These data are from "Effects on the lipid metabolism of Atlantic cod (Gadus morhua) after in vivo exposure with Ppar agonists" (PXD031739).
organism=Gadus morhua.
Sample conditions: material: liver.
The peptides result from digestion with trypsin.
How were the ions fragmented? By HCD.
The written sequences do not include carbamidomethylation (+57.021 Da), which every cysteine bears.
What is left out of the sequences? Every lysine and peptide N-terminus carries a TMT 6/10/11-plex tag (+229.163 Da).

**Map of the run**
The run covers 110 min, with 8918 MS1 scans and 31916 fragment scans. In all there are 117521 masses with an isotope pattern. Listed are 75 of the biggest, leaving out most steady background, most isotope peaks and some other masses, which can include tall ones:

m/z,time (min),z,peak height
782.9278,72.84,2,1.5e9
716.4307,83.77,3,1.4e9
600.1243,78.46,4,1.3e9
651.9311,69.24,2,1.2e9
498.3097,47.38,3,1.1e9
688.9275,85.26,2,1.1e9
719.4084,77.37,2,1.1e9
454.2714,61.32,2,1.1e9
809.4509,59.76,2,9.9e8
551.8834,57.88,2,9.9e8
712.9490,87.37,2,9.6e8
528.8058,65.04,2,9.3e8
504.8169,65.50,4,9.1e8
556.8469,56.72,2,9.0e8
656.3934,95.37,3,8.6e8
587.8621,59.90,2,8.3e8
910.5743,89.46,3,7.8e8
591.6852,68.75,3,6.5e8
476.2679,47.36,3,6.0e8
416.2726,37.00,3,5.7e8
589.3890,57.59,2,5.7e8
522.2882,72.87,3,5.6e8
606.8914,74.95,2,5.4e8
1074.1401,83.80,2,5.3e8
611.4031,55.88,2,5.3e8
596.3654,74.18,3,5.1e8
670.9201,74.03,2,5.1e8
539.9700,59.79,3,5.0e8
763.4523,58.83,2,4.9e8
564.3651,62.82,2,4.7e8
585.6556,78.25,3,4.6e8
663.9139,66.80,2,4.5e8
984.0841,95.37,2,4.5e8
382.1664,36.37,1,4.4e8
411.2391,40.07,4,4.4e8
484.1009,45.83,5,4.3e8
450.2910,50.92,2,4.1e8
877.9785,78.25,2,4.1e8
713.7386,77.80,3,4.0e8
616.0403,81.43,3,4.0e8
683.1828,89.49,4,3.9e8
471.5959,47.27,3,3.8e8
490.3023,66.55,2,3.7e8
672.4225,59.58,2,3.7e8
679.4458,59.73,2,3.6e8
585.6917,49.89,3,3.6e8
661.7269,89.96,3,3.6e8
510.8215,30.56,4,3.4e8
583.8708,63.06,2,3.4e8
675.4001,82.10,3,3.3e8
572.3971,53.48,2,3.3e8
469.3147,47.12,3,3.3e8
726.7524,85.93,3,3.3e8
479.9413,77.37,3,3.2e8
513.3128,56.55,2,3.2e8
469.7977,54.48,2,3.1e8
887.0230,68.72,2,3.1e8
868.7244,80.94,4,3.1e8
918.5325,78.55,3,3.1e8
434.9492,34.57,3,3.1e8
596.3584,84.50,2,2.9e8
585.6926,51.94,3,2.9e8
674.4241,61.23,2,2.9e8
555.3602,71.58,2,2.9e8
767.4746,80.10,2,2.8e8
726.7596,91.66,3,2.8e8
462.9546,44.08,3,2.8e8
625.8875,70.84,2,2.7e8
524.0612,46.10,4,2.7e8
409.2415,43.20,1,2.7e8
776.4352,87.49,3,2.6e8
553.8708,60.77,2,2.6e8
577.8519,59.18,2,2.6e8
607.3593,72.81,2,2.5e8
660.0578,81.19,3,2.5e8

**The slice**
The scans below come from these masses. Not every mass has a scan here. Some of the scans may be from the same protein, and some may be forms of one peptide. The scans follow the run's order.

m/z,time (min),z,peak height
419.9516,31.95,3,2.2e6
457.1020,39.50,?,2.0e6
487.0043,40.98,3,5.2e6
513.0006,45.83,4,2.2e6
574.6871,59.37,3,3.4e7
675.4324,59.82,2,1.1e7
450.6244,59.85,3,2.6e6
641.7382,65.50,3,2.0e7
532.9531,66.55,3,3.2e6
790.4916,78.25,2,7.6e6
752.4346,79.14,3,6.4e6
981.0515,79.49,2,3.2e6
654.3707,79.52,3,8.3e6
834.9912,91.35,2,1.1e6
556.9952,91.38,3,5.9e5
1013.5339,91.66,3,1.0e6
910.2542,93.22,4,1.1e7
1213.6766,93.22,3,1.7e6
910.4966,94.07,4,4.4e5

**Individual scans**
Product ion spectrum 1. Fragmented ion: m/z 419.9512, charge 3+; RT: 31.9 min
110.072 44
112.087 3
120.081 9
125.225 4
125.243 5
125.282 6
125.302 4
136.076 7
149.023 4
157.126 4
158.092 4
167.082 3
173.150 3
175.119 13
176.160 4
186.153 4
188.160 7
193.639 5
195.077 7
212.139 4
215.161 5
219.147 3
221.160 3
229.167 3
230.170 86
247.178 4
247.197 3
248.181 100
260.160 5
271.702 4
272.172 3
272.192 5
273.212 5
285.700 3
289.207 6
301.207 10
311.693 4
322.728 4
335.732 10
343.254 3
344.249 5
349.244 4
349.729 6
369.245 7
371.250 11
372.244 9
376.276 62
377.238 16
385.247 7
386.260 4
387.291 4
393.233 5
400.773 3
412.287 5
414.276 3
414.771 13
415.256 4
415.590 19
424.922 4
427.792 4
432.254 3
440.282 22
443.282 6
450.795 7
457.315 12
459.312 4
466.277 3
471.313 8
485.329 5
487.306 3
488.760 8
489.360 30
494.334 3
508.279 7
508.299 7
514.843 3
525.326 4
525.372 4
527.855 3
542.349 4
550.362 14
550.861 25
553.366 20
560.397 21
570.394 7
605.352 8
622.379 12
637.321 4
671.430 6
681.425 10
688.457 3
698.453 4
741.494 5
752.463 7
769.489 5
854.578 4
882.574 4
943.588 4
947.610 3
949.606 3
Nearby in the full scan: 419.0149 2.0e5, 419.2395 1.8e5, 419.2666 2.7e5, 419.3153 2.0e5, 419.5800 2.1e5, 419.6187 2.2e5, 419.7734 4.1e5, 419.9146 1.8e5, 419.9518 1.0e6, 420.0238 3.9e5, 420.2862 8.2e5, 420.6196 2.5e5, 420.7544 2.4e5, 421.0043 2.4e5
Possible sequences:
* RALQALK, 99%
Identified fragments:
230.17	whole tag
376.28	y1
489.36	y2
440.28	b2-NH3
560.40	y3
553.37	b3-NH3
681.43	b4-NH3
570.39	b3
752.46	b5-NH3
385.25	b5^2
349.73	b4^2
671.43	y4-NH3
769.49	b5
741.49	a5
193.64	b1^2
272.19	y3-NH3^2
698.45	b4
854.58	a6
882.57	b6
112.09	imm. R-NH3
414.28	prec-NH3^3
688.46	y4
285.70	b3^2

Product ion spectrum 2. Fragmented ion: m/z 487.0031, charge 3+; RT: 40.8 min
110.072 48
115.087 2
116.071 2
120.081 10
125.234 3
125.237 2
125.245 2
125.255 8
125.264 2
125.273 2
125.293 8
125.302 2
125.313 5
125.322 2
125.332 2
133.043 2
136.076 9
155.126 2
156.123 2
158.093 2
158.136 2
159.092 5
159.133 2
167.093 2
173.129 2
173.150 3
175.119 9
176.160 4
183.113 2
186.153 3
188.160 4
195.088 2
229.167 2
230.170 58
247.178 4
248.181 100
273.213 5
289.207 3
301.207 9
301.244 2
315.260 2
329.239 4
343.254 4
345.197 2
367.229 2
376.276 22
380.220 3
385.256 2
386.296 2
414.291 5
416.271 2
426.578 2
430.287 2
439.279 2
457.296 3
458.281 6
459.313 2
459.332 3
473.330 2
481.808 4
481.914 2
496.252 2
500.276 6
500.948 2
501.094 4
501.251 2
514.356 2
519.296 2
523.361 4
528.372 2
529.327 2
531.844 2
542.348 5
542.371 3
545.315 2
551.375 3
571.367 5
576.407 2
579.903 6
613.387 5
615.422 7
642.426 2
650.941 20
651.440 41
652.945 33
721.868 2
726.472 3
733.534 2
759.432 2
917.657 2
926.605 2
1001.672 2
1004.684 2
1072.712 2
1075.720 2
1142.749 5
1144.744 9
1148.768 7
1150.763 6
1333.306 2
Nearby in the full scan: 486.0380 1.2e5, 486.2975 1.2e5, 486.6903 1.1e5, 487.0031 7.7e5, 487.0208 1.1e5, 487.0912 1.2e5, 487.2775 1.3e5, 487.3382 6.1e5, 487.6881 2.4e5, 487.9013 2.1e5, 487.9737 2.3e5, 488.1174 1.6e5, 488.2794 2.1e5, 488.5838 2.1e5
Possible sequences:
* ALQALKK, 90%
Identified fragments:
230.17	whole tag
376.28	y1
301.21	b1
579.90	y6^2
613.39	b4
542.35	b3
273.21	a1
414.29	b2
523.36	y5^2
726.47	b5
459.33	y4^2
542.37	b6^2
733.53	y2
917.66	y4
386.30	a2
514.36	a3

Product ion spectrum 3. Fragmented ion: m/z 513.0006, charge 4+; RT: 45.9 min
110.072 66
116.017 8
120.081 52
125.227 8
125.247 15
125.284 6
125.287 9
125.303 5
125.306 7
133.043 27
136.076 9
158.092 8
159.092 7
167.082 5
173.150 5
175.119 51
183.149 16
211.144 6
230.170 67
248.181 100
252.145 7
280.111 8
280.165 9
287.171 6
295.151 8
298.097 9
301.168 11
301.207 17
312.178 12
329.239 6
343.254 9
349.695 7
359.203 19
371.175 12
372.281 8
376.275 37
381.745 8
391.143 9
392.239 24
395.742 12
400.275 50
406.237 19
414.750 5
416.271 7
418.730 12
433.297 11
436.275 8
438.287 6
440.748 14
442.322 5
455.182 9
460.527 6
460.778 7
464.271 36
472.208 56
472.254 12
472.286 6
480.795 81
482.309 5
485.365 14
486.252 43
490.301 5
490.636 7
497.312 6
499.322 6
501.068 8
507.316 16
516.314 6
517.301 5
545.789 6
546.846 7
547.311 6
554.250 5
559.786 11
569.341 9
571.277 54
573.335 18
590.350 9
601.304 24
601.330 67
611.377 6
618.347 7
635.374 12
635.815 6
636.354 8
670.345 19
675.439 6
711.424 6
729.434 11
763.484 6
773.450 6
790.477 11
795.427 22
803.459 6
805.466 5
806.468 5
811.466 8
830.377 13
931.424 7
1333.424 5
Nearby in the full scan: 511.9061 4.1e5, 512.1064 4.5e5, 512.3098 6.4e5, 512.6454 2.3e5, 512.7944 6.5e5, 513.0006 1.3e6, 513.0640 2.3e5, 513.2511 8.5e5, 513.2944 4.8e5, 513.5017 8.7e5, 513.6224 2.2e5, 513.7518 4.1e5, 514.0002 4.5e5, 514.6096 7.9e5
Possible sequences:
* AYHPLCFTCVVCHR, 99%
Identified fragments:
230.17	whole tag
601.33	b3
110.07	imm. H
472.21	y3
571.28	y4
120.08	imm. F
175.12	y1
486.25	b6^2
464.27	b2
133.04	imm. C(cam)
601.30	b8-H2O^2
670.35	y5
406.24	b5^2
573.34	a3
301.21	b1
183.15	int PL-CO
830.38	y6
371.18	int PLC
312.18	y2
559.79	b7^2
301.17	b3^2
298.10	int CH
455.18	y3-NH3
136.08	imm. Y
811.47	b5
158.09	y1-NH3
295.15	y2-NH3
436.28	a2
349.70	b4^2
931.42	y7
211.14	int PL
554.25	y4-NH3

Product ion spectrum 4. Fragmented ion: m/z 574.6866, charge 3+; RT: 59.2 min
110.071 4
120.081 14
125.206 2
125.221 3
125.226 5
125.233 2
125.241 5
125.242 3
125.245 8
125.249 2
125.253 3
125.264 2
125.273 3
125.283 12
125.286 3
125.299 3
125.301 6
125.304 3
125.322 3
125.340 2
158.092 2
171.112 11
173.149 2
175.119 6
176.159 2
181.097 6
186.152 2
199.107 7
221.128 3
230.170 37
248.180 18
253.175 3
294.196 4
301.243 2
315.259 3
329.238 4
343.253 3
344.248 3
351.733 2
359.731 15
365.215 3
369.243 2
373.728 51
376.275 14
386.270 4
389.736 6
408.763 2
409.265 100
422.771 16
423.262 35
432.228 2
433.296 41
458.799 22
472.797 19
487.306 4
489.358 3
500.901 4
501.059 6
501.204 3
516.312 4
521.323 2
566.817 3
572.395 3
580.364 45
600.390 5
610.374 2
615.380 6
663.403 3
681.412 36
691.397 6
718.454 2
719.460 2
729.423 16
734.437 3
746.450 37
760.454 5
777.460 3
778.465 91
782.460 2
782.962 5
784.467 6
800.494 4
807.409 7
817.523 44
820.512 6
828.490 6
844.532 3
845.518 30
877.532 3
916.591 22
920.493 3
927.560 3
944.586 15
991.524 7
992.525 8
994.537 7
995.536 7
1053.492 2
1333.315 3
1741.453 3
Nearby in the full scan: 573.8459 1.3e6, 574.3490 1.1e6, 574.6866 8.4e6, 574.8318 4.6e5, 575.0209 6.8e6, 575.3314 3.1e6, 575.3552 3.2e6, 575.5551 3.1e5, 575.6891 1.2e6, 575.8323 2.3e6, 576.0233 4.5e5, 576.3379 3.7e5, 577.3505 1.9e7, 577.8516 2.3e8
Possible sequences:
* RFVNVVPTFGK, 99%
Identified fragments:
778.47	y5
373.73	b4^2
580.36	y3
817.52	a5
433.30	y2
230.17	whole tag
746.45	b4
681.41	y4
423.26	b5^2
845.52	b5
916.59	a6
472.80	b6^2
729.42	b4-NH3
944.59	b6
120.08	imm. F
376.28	y1
171.11	int PT-CO
199.11	int PT
828.49	b5-NH3
181.10	int PT-H2O
389.74	y5^2
615.38	b3-NH3
760.45	y5-H2O
516.31	b2-NH3
386.27	b1
663.40	y4-H2O
877.53	y6
927.56	b6-NH3
365.22	b4-NH3^2
521.32	b7^2
718.45	a4

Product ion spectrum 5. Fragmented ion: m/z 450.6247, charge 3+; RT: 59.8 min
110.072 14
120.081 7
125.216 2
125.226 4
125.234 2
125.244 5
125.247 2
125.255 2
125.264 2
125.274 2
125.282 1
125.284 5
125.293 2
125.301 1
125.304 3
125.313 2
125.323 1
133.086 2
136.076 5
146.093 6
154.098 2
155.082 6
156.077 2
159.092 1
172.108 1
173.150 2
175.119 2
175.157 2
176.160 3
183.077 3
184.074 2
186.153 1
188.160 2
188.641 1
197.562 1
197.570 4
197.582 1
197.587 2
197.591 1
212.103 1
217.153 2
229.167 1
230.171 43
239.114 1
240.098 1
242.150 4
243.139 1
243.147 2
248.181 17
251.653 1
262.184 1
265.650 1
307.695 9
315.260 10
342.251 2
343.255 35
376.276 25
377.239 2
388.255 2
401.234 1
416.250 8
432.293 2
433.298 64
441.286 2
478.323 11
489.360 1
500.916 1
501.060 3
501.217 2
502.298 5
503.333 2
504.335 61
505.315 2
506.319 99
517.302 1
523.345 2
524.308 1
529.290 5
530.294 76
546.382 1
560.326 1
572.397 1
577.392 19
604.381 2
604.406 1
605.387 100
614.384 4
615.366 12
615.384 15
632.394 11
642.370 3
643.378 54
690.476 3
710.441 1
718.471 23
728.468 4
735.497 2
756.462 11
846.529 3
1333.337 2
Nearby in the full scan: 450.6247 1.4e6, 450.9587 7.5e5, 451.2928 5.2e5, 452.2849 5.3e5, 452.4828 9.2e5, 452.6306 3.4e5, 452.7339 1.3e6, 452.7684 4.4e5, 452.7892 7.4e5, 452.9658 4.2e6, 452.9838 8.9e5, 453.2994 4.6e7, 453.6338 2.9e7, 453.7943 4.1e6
Possible sequences:
* LYVLQAGK, 99%
Identified fragments:
605.39	b3
506.32	b2
433.30	y2
504.34	y3
230.17	whole tag
343.26	b1
376.28	y1
718.47	b4
577.39	a3
615.37	y4-NH3
632.39	y4
478.32	a2
315.26	a1
136.08	imm. Y
242.15	int LQ
614.38	y4-H2O
690.48	a4
846.53	b5
217.15	y2^2
188.64	y1^2

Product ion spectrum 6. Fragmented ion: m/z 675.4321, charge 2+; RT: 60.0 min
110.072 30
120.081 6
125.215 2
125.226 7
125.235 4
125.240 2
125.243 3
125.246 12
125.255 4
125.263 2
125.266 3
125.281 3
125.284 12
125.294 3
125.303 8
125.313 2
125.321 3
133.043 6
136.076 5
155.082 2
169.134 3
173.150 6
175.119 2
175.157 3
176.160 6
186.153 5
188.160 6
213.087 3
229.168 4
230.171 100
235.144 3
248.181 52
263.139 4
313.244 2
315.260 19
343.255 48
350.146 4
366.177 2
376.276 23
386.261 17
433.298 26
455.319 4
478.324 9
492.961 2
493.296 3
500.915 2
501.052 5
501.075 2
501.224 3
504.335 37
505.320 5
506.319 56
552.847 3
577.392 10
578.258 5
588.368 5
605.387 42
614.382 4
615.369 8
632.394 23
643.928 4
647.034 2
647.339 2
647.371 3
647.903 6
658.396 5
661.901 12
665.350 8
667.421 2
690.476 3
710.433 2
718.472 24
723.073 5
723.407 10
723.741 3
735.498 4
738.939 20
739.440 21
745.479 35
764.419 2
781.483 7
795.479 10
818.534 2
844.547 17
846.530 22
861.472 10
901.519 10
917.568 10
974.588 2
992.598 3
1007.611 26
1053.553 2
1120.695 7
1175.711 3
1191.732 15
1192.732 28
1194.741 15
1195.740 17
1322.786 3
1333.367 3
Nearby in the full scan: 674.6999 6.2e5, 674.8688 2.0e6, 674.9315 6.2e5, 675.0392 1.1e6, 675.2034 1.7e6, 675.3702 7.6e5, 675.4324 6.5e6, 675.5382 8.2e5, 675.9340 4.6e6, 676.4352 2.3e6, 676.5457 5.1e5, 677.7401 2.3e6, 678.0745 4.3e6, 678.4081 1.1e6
The same neutral mass as scan 5, at another charge and at about the same time. Recurring here: scan 5's b2, b3, b4, b5, y1, y2, y3 and y4.
Possible sequences:
* LYVLQAGK, 99%
Identified fragments:
230.17	whole tag
506.32	b2
343.26	b1
605.39	b3
504.34	y3
745.48	y5
433.30	y2
1007.61	y7
718.47	b4
632.39	y4
376.28	y1
846.53	b5
315.26	a1
844.55	y6
917.57	b6
577.39	a3
478.32	a2
615.37	y4-NH3
136.08	imm. Y
263.14	int YV
614.38	y4-H2O
235.14	int YV-CO
690.48	a4
818.53	a5
974.59	b7

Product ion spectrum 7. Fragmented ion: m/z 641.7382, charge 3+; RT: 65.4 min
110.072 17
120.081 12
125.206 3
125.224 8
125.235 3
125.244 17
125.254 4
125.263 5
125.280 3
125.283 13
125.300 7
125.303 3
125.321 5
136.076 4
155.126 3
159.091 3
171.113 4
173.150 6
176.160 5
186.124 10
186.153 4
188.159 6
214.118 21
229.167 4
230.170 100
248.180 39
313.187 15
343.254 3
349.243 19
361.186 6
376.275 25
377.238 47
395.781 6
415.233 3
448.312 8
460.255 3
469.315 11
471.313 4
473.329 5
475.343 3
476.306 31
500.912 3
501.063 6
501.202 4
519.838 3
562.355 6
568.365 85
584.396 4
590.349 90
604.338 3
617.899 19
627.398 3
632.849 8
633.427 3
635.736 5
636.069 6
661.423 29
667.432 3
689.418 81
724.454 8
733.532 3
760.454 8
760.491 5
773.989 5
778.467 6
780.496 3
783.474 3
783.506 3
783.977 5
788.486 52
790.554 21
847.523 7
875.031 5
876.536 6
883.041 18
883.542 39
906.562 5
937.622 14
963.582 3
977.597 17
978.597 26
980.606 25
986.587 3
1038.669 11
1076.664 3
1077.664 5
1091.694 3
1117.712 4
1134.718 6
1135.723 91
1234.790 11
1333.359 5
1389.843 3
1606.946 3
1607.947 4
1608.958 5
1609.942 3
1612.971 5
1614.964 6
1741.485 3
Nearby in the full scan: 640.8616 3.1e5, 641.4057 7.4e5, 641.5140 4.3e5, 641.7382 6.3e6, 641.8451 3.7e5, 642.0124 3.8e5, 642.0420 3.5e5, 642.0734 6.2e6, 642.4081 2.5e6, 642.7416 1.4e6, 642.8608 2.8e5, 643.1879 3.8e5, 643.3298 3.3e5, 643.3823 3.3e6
Possible sequences:
* FVNVVPTFGKK, 99%
Identified fragments:
230.17	whole tag
1135.72	y6
590.35	b3
568.37	y6^2
689.42	b4
788.49	b5
377.24	b1
476.31	b2
661.42	a4
376.28	y1
214.12	int VN
790.55	y3
349.24	a1
617.90	y7^2
313.19	int VNV
937.62	y4
120.08	imm. F
1234.79	y7
1038.67	y5
469.32	y4^2
186.12	int VN-CO
448.31	a2
760.45	int PTFGK
724.45	y9^2
636.07	prec-NH3^3
395.78	y3^2
562.36	a3
773.99	y10^2
760.49	a5
635.74	prec-H2O^3
1117.71	y6-H2O
733.53	y2
667.43	y8^2
519.84	y5^2
986.59	b7

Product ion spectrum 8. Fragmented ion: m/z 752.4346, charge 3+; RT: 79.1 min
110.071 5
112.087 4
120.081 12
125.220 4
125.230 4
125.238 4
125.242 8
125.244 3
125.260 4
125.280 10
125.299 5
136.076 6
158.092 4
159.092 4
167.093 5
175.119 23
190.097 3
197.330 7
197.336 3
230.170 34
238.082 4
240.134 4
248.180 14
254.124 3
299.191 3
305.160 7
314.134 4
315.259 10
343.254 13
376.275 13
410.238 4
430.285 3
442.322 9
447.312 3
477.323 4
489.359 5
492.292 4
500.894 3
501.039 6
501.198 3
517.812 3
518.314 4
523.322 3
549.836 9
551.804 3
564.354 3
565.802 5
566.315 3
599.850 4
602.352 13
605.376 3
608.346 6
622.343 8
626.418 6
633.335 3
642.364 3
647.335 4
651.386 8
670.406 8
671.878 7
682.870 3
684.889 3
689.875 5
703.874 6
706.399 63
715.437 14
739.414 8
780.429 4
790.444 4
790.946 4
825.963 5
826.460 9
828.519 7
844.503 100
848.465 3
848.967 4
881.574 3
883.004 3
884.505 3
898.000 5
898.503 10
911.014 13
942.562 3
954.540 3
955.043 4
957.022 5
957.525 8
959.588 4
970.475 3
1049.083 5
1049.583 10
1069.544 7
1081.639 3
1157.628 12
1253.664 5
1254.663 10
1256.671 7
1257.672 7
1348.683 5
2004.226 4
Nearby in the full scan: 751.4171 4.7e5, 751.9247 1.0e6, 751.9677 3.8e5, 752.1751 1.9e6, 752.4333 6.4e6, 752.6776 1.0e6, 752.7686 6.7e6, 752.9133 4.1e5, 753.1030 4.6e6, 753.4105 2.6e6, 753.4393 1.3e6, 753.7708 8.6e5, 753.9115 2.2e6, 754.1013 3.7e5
Possible sequences:
* IVCLLNRPTDPAALGIFR, 99%
Identified fragments:
844.50	y8
706.40	b10^2
230.17	whole tag
175.12	y1
715.44	b4
602.35	b3
911.01	b15^2
343.25	b1
1157.63	y11
120.08	imm. F
315.26	a1
826.46	b13^2 13C
549.84	b7^2
442.32	b2
957.53	y17^2 13C
305.16	y2-NH3
828.52	b5
957.02	y17^2
825.96	b13^2
314.13	int PTD
790.95	b12^2 13C
158.09	y1-NH3
492.29	y4
790.44	b12^2
410.24	int PAALG
112.09	imm. R-NH3
240.13	int PAA
942.56	b6
605.38	y5
523.32	int PAALGI
1081.64	b7-NH3

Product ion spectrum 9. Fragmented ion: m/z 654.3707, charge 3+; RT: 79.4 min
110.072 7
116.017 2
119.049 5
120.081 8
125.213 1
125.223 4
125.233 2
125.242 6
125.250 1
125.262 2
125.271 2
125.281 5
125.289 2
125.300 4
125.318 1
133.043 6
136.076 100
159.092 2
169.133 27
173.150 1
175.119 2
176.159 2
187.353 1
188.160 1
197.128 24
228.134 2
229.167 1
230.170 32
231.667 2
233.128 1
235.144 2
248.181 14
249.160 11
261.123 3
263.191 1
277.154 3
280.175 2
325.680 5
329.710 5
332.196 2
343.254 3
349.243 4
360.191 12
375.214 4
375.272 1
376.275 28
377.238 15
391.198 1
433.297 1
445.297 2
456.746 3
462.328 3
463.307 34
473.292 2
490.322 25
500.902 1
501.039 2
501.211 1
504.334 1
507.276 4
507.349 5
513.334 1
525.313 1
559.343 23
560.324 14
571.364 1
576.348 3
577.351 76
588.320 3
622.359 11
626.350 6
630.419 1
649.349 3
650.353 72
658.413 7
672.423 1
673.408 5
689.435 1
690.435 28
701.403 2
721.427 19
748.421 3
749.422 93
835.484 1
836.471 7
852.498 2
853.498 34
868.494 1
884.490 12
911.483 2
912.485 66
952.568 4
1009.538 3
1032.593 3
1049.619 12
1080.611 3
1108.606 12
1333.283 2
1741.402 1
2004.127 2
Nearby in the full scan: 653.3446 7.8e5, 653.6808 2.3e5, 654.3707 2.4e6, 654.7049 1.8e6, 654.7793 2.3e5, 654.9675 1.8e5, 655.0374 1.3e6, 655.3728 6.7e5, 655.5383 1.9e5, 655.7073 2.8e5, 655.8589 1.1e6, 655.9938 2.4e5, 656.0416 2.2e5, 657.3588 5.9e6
Possible sequences:
* FICVYPVYLNSK, 99%
Identified fragments:
136.08	imm. Y
749.42	b4
577.35	y3
650.35	b3
912.49	b5
463.31	y2
853.50	y5
230.17	whole tag
690.44	y4
376.28	y1
169.13	int PV-CO
490.32	b2
197.13	int PV
559.34	y3-H2O
721.43	a4
377.24	b1
560.32	y3-NH3
360.19	int VYP
1108.61	b7
884.49	a5
1049.62	y7
622.36	a3
249.16	int YL-CO
120.08	imm. F
836.47	y5-NH3
133.04	imm. C(cam)
673.41	y4-NH3
952.57	y6
349.24	a1
1009.54	b6
462.33	a2
1080.61	a7
277.15	int YL
261.12	int YP
1032.59	y7-NH3
445.30	y2-H2O
280.18	y3-H2O^2
228.13	int LN
835.48	y5-H2O
672.42	y4-H2O
233.13	int YP-CO
525.31	y7^2
391.20	int YLN

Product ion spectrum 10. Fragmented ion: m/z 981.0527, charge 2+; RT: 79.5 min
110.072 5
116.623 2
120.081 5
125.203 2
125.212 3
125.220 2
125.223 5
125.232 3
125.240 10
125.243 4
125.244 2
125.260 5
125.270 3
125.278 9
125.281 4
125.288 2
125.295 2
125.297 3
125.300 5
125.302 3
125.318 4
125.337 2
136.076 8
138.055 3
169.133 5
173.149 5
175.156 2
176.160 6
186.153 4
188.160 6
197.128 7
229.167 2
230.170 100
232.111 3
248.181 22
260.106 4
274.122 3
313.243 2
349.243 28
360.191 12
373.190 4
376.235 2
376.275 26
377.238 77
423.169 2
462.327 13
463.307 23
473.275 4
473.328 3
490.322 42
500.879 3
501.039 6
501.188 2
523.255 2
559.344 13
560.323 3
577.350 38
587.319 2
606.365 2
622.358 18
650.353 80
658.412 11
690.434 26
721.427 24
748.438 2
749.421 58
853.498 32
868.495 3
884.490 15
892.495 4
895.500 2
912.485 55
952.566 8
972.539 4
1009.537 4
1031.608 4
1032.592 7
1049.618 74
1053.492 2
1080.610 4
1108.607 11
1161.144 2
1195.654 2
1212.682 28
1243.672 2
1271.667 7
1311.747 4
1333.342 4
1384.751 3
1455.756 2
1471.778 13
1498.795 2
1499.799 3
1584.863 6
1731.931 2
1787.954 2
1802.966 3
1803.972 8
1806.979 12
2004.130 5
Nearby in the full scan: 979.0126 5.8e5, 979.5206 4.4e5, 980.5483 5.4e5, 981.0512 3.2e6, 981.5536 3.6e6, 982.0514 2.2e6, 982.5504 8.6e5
The same neutral mass as scan 9, at another charge and at about the same time. The peaks in common include that scan's b7, y1, y2, y3, y4, y5, y6 and y7.
Possible sequences:
* FICVYPVYLNSK, 99%
Identified fragments:
230.17	whole tag
650.35	b3
377.24	b1
1049.62	y7
749.42	b4
912.49	b5
490.32	b2
577.35	y3
853.50	y5
349.24	a1
1212.68	y8
376.28	y1
690.43	y4
721.43	a4
463.31	y2
622.36	a3
884.49	a5
559.34	y3-H2O
462.33	a2
1471.78	y10
360.19	int VYP
1108.61	b7
136.08	imm. Y
952.57	y6
1271.67	b8
197.13	int PV
1032.59	y7-NH3
1584.86	y11
120.08	imm. F
169.13	int PV-CO
1311.75	y9
972.54	prec-NH3^2
373.19	int ICV
1009.54	b6
260.11	int CV
1031.61	y7-H2O
473.28	int PVYL
1080.61	a7
1384.75	b9
274.12	int IC
560.32	y3-NH3
232.11	int CV-CO
1499.80	b10 13C
1195.65	y8-NH3
587.32	int PVYLN
423.17	int CVY
1243.67	a8
523.26	int YPVY
1498.80	b10

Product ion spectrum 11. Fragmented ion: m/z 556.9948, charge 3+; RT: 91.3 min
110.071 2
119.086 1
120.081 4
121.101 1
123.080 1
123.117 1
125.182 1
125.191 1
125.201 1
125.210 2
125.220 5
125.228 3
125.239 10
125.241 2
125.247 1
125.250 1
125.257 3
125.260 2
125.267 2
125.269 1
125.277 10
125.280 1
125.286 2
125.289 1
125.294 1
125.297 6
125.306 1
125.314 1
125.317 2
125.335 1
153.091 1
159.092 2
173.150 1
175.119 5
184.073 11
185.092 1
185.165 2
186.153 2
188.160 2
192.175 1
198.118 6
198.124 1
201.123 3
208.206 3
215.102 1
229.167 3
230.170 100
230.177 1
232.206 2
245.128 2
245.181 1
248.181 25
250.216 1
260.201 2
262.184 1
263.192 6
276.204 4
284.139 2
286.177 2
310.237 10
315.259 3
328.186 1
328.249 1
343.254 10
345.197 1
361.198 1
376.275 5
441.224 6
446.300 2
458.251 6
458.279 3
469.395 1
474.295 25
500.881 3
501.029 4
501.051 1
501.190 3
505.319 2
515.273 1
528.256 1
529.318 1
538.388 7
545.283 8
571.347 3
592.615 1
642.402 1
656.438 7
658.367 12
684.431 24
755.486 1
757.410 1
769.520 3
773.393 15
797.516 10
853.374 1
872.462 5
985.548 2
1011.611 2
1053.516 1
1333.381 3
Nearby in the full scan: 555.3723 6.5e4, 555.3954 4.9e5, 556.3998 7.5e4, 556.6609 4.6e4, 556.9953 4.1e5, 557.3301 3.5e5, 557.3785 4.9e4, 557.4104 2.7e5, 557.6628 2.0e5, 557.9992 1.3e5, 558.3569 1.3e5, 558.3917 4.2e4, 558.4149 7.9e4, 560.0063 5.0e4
Possible sequences:
* LMPLLVDLSPWR, 99%
Identified fragments:
230.17	whole tag
474.30	b2
684.43	b4
773.39	y6
658.37	y5
343.25	b1
797.52	b5
545.28	y4
656.44	a4
458.25	y3
441.22	y3-NH3
872.46	y7
175.12	y1
315.26	a1
769.52	a5
571.35	b3
985.55	y8
1011.61	b7
446.30	a2
159.09	imm. W
528.26	y4-NH3
328.19	int LVD
361.20	y2

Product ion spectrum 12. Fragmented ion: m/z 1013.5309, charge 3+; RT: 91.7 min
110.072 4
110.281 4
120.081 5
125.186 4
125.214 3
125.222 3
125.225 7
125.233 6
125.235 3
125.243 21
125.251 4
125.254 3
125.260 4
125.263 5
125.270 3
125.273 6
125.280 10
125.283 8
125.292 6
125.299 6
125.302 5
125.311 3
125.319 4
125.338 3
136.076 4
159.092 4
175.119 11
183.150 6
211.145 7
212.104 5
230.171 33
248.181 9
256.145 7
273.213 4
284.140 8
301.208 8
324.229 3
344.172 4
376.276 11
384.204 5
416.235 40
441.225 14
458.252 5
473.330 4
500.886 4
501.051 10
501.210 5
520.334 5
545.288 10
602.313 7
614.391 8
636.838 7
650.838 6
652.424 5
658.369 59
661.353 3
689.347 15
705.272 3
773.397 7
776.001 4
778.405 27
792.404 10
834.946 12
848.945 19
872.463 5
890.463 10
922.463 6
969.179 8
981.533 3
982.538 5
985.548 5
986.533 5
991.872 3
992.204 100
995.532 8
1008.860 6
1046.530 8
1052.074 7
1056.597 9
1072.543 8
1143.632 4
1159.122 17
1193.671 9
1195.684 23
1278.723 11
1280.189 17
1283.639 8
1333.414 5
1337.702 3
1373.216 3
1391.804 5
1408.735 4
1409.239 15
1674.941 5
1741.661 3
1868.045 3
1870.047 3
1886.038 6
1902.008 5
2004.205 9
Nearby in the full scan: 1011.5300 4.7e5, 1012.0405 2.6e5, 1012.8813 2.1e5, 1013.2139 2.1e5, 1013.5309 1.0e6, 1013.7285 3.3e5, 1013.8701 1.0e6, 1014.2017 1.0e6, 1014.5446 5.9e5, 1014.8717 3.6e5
Against scan 11, this peptide measures about 1369.61 Da heavier. Shared peaks include scan 11's y1, y3, y4, y5, y6, y7 and y8.
Possible sequences:
* ADWSPFRPNPWLM(ox)PLLVDLSPWR, 99%
Identified fragments:
992.20	prec-CH4SO^3
658.37	y5
416.24	b2
230.17	whole tag
1195.68	y10
848.95	b12^2
689.35	b4
441.23	y3-NH3
175.12	y1
1278.72	y11-CH4SO
545.29	y4
792.40	b11^2
301.21	b1
1072.54	b7-NH3
1283.64	b9-NH3
602.31	b3
773.40	y6
650.84	b9^2
1886.04	y16-CH4SO
922.46	b13^2
120.08	imm. F
1674.94	y14-CH4SO
458.25	y3
1391.80	y12-CH4SO
872.46	y7
985.55	y8
273.21	a1
344.17	y2-NH3
159.09	imm. W
661.35	a4
324.23	int PLL

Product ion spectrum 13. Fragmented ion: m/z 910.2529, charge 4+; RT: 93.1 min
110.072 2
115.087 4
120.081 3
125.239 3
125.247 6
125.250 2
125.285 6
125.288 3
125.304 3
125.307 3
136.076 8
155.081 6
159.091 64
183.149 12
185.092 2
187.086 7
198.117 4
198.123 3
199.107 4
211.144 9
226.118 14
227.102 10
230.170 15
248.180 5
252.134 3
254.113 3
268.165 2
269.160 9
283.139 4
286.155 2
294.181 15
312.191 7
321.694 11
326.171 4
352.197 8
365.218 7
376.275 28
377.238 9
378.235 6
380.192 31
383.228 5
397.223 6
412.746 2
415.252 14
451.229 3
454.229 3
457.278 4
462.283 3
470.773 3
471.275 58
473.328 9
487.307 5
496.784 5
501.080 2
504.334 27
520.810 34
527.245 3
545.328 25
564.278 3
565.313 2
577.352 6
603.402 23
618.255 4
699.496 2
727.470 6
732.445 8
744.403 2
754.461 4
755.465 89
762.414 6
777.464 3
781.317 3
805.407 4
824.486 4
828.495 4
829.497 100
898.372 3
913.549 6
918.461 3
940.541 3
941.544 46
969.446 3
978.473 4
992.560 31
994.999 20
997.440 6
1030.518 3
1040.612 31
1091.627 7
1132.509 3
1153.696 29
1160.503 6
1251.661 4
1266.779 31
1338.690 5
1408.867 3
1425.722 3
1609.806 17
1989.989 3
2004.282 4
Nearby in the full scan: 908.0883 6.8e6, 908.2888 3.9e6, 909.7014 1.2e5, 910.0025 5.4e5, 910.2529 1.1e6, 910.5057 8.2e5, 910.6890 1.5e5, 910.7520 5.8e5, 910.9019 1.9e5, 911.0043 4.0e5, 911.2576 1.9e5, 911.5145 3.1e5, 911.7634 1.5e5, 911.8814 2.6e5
Possible sequences:
* FPAPLWVLLPITAPGPQPSSSCVYPEVQK as its M+1 isotope, 99%
Identified fragments:
829.50	y5
755.47	b5
159.09	imm. W
941.54	b6
992.56	y6
1266.78	b9
380.19	int PGPQ
1040.61	b7
1153.70	b8
376.28	y1
504.33	y2
545.33	b3
603.40	y3
995.00	y16^2
1609.81	y12
294.18	int PIT-H2O
230.17	whole tag
415.25	y5^2
226.12	int PQ
183.15	int PL-CO
227.10	int PE
377.24	b1
211.14	int PL
732.45	y4
136.08	imm. Y
312.19	int PIT
1091.63	y7
155.08	int PG
397.22	int PLW
913.55	a6
727.47	a5
383.23	int PITA
487.31	y2-NH3
1338.69	y9
496.78	y6^2
618.26	int PSSSCV
283.14	int GPQ
1251.66	y8
326.17	int PEV
199.11	int PE-CO
805.41	y12^2
564.28	int PGPQPS
1425.72	y10
1030.52	y17^2
198.12	int PQ-CO
120.08	imm. F
252.13	int PGP
454.23	int PEVQ
565.31	int PAPLW
185.09	int PS
286.16	int WV

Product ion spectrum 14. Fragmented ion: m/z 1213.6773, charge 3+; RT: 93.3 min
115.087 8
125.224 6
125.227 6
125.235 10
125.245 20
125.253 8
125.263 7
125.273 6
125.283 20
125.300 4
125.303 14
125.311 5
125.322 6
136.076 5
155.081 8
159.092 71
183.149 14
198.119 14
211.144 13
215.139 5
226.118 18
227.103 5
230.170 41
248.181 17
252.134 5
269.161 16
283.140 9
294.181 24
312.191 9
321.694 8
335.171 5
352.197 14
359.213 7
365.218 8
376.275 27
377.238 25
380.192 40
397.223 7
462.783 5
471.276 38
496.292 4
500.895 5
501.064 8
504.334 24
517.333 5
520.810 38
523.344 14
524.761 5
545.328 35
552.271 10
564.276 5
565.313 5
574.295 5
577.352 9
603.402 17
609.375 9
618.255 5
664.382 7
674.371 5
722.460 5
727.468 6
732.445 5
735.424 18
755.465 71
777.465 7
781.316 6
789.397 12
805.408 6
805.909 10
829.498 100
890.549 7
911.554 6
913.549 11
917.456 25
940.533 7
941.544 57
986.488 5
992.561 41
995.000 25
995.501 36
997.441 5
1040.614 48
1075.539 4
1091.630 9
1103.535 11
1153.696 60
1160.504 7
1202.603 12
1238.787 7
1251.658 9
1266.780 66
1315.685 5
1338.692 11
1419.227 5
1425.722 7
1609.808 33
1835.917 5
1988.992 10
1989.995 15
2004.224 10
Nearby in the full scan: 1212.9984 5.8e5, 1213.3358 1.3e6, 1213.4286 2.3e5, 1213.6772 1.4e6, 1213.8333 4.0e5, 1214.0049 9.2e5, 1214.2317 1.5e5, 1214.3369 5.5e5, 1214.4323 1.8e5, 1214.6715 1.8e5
Possible sequences:
* FPAPLWVLLPITAPGPQPSSSCVYPEVQK as its M+2 isotope, 90%
Identified fragments:
829.50	y5
755.47	b5
159.09	imm. W
1266.78	b9
1153.70	b8
941.54	b6
1040.61	b7
230.17	whole tag
992.56	y6
380.19	int PGPQ
995.50	y16^2 13C
545.33	b3
1609.81	y12
376.28	y1
995.00	y16^2
377.24	b1
294.18	int PIT-H2O
504.33	y2
226.12	int PQ
603.40	y3
1990.00	y16 13C
183.15	int PL-CO
211.14	int PL
913.55	a6
1338.69	y9
1988.99	y16
805.91	y12^2 13C
283.14	int GPQ
1251.66	y8
312.19	int PIT
1091.63	y7
609.38	int PLWVL
155.08	int PG
1425.72	y10
664.38	int PAPLWV
397.22	int PLW
1238.79	a9
727.47	a5
805.41	y12^2
252.13	int PGP
136.08	imm. Y
565.31	int PAPLW
227.10	int PE
618.26	int PSSSCV
986.49	y16-NH3^2
215.14	int IT
564.28	int PGPQPS
517.33	a3
722.46	int PLWVLL
732.45	y4
496.29	int PLWV

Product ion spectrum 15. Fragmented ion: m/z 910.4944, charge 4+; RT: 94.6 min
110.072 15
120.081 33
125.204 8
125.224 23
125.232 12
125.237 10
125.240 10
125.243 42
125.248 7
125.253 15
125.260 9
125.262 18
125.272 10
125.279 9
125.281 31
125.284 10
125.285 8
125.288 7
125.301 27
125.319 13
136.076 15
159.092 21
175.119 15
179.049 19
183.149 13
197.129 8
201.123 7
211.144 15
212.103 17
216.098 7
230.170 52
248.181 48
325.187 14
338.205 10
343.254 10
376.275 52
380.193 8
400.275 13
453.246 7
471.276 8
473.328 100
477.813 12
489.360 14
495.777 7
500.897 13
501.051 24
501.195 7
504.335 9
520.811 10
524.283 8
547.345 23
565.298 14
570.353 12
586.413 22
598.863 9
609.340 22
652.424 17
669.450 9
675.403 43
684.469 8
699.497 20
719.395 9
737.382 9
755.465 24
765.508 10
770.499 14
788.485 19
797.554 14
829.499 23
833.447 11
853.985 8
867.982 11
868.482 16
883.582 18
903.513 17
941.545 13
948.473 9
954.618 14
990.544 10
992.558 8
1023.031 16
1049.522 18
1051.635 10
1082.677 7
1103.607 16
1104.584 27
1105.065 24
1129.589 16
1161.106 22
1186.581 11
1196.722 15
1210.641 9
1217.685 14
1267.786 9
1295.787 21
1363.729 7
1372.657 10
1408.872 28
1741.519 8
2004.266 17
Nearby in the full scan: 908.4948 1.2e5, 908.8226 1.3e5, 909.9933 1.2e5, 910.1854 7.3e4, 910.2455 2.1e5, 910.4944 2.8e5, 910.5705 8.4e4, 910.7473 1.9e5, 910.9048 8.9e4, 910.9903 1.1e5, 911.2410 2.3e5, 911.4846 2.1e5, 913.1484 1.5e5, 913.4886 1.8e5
Possible sequences:
* FPAPLWVLLPITAPGPQPSSSCVYPEVQK as its M+2 isotope, 30%
* FPAPLWVLLPITAPGPQ(deam)PSSSCVYPEVQK as its M+1 isotope, 30%
* LHDGIGSVNSSESFRNGYVKSCVTPLK, 10%
Identified fragments for the first candidate:
376.28	y1
230.17	whole tag
120.08	imm. F
755.47	b5
829.50	y5
159.09	imm. W
136.08	imm. Y
941.55	b6
504.34	y2
992.56	y6

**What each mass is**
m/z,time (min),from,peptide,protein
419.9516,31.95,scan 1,RALQALK,"Cytochrome c oxidase subunit 5B, mitochondrial (A0A8C4Z2X9)"
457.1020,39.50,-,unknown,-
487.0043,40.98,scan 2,ALQALKK,"Cytochrome c oxidase subunit 5B, mitochondrial (A0A8C4Z2X9)"
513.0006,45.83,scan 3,AYHPLCFTCVVCHR,LPP
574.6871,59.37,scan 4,RFVNVVPTFGK,faua
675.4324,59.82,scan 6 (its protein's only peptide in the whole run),LYVLQAGK,Iodothyronine deiodinase (A0A8C4ZVE5) (rests on one peptide)
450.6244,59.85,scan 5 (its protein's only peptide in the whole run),LYVLQAGK,Iodothyronine deiodinase (A0A8C4ZVE5) (rests on one peptide)
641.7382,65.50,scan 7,FVNVVPTFGKK,faua
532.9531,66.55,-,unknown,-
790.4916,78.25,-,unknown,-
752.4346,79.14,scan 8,IVCLLNRPTDPAALGIFR,ggcx
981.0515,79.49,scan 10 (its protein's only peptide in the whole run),FICVYPVYLNSK,srp19 (rests on one peptide)
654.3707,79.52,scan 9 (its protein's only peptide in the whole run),FICVYPVYLNSK,srp19 (rests on one peptide)
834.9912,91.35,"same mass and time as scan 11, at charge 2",LMPLLVDLSPWR,ggcx
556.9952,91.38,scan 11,LMPLLVDLSPWR,ggcx
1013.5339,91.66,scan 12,ADWSPFRPNPWLM(ox)PLLVDLSPWR,ggcx
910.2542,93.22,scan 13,FPAPLWVLLPITAPGPQPSSSCVYPEVQK as its M+1 isotope,ggcx
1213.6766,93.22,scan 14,FPAPLWVLLPITAPGPQPSSSCVYPEVQK as its M+2 isotope,ggcx
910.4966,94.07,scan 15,FPAPLWVLLPITAPGPQPSSSCVYPEVQK as its M+2 isotope (only a guess),"ggcx, if the peptide is right"

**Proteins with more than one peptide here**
- Scans 1 and 2: 2 peptides of Cytochrome c oxidase subunit 5B, mitochondrial (LOC115560164, A0A8C4Z2X9). These scans cover residues 48-55 of its 127 residues.
- Scans 4 and 7: 2 peptides of Ubiquitin-like domain-containing protein (faua, A0A8C5F7D4). These scans cover residues 115-126 of its 133 residues.
- Scans 8, 11, 12, 13 and 14: 4 peptides of Vitamin K-dependent gamma-carboxylase (ggcx, A0A8C5AZ48). These scans cover residues 58-75, 330-358 and 513-535 of its 771 residues. Scan 15 may belong here too.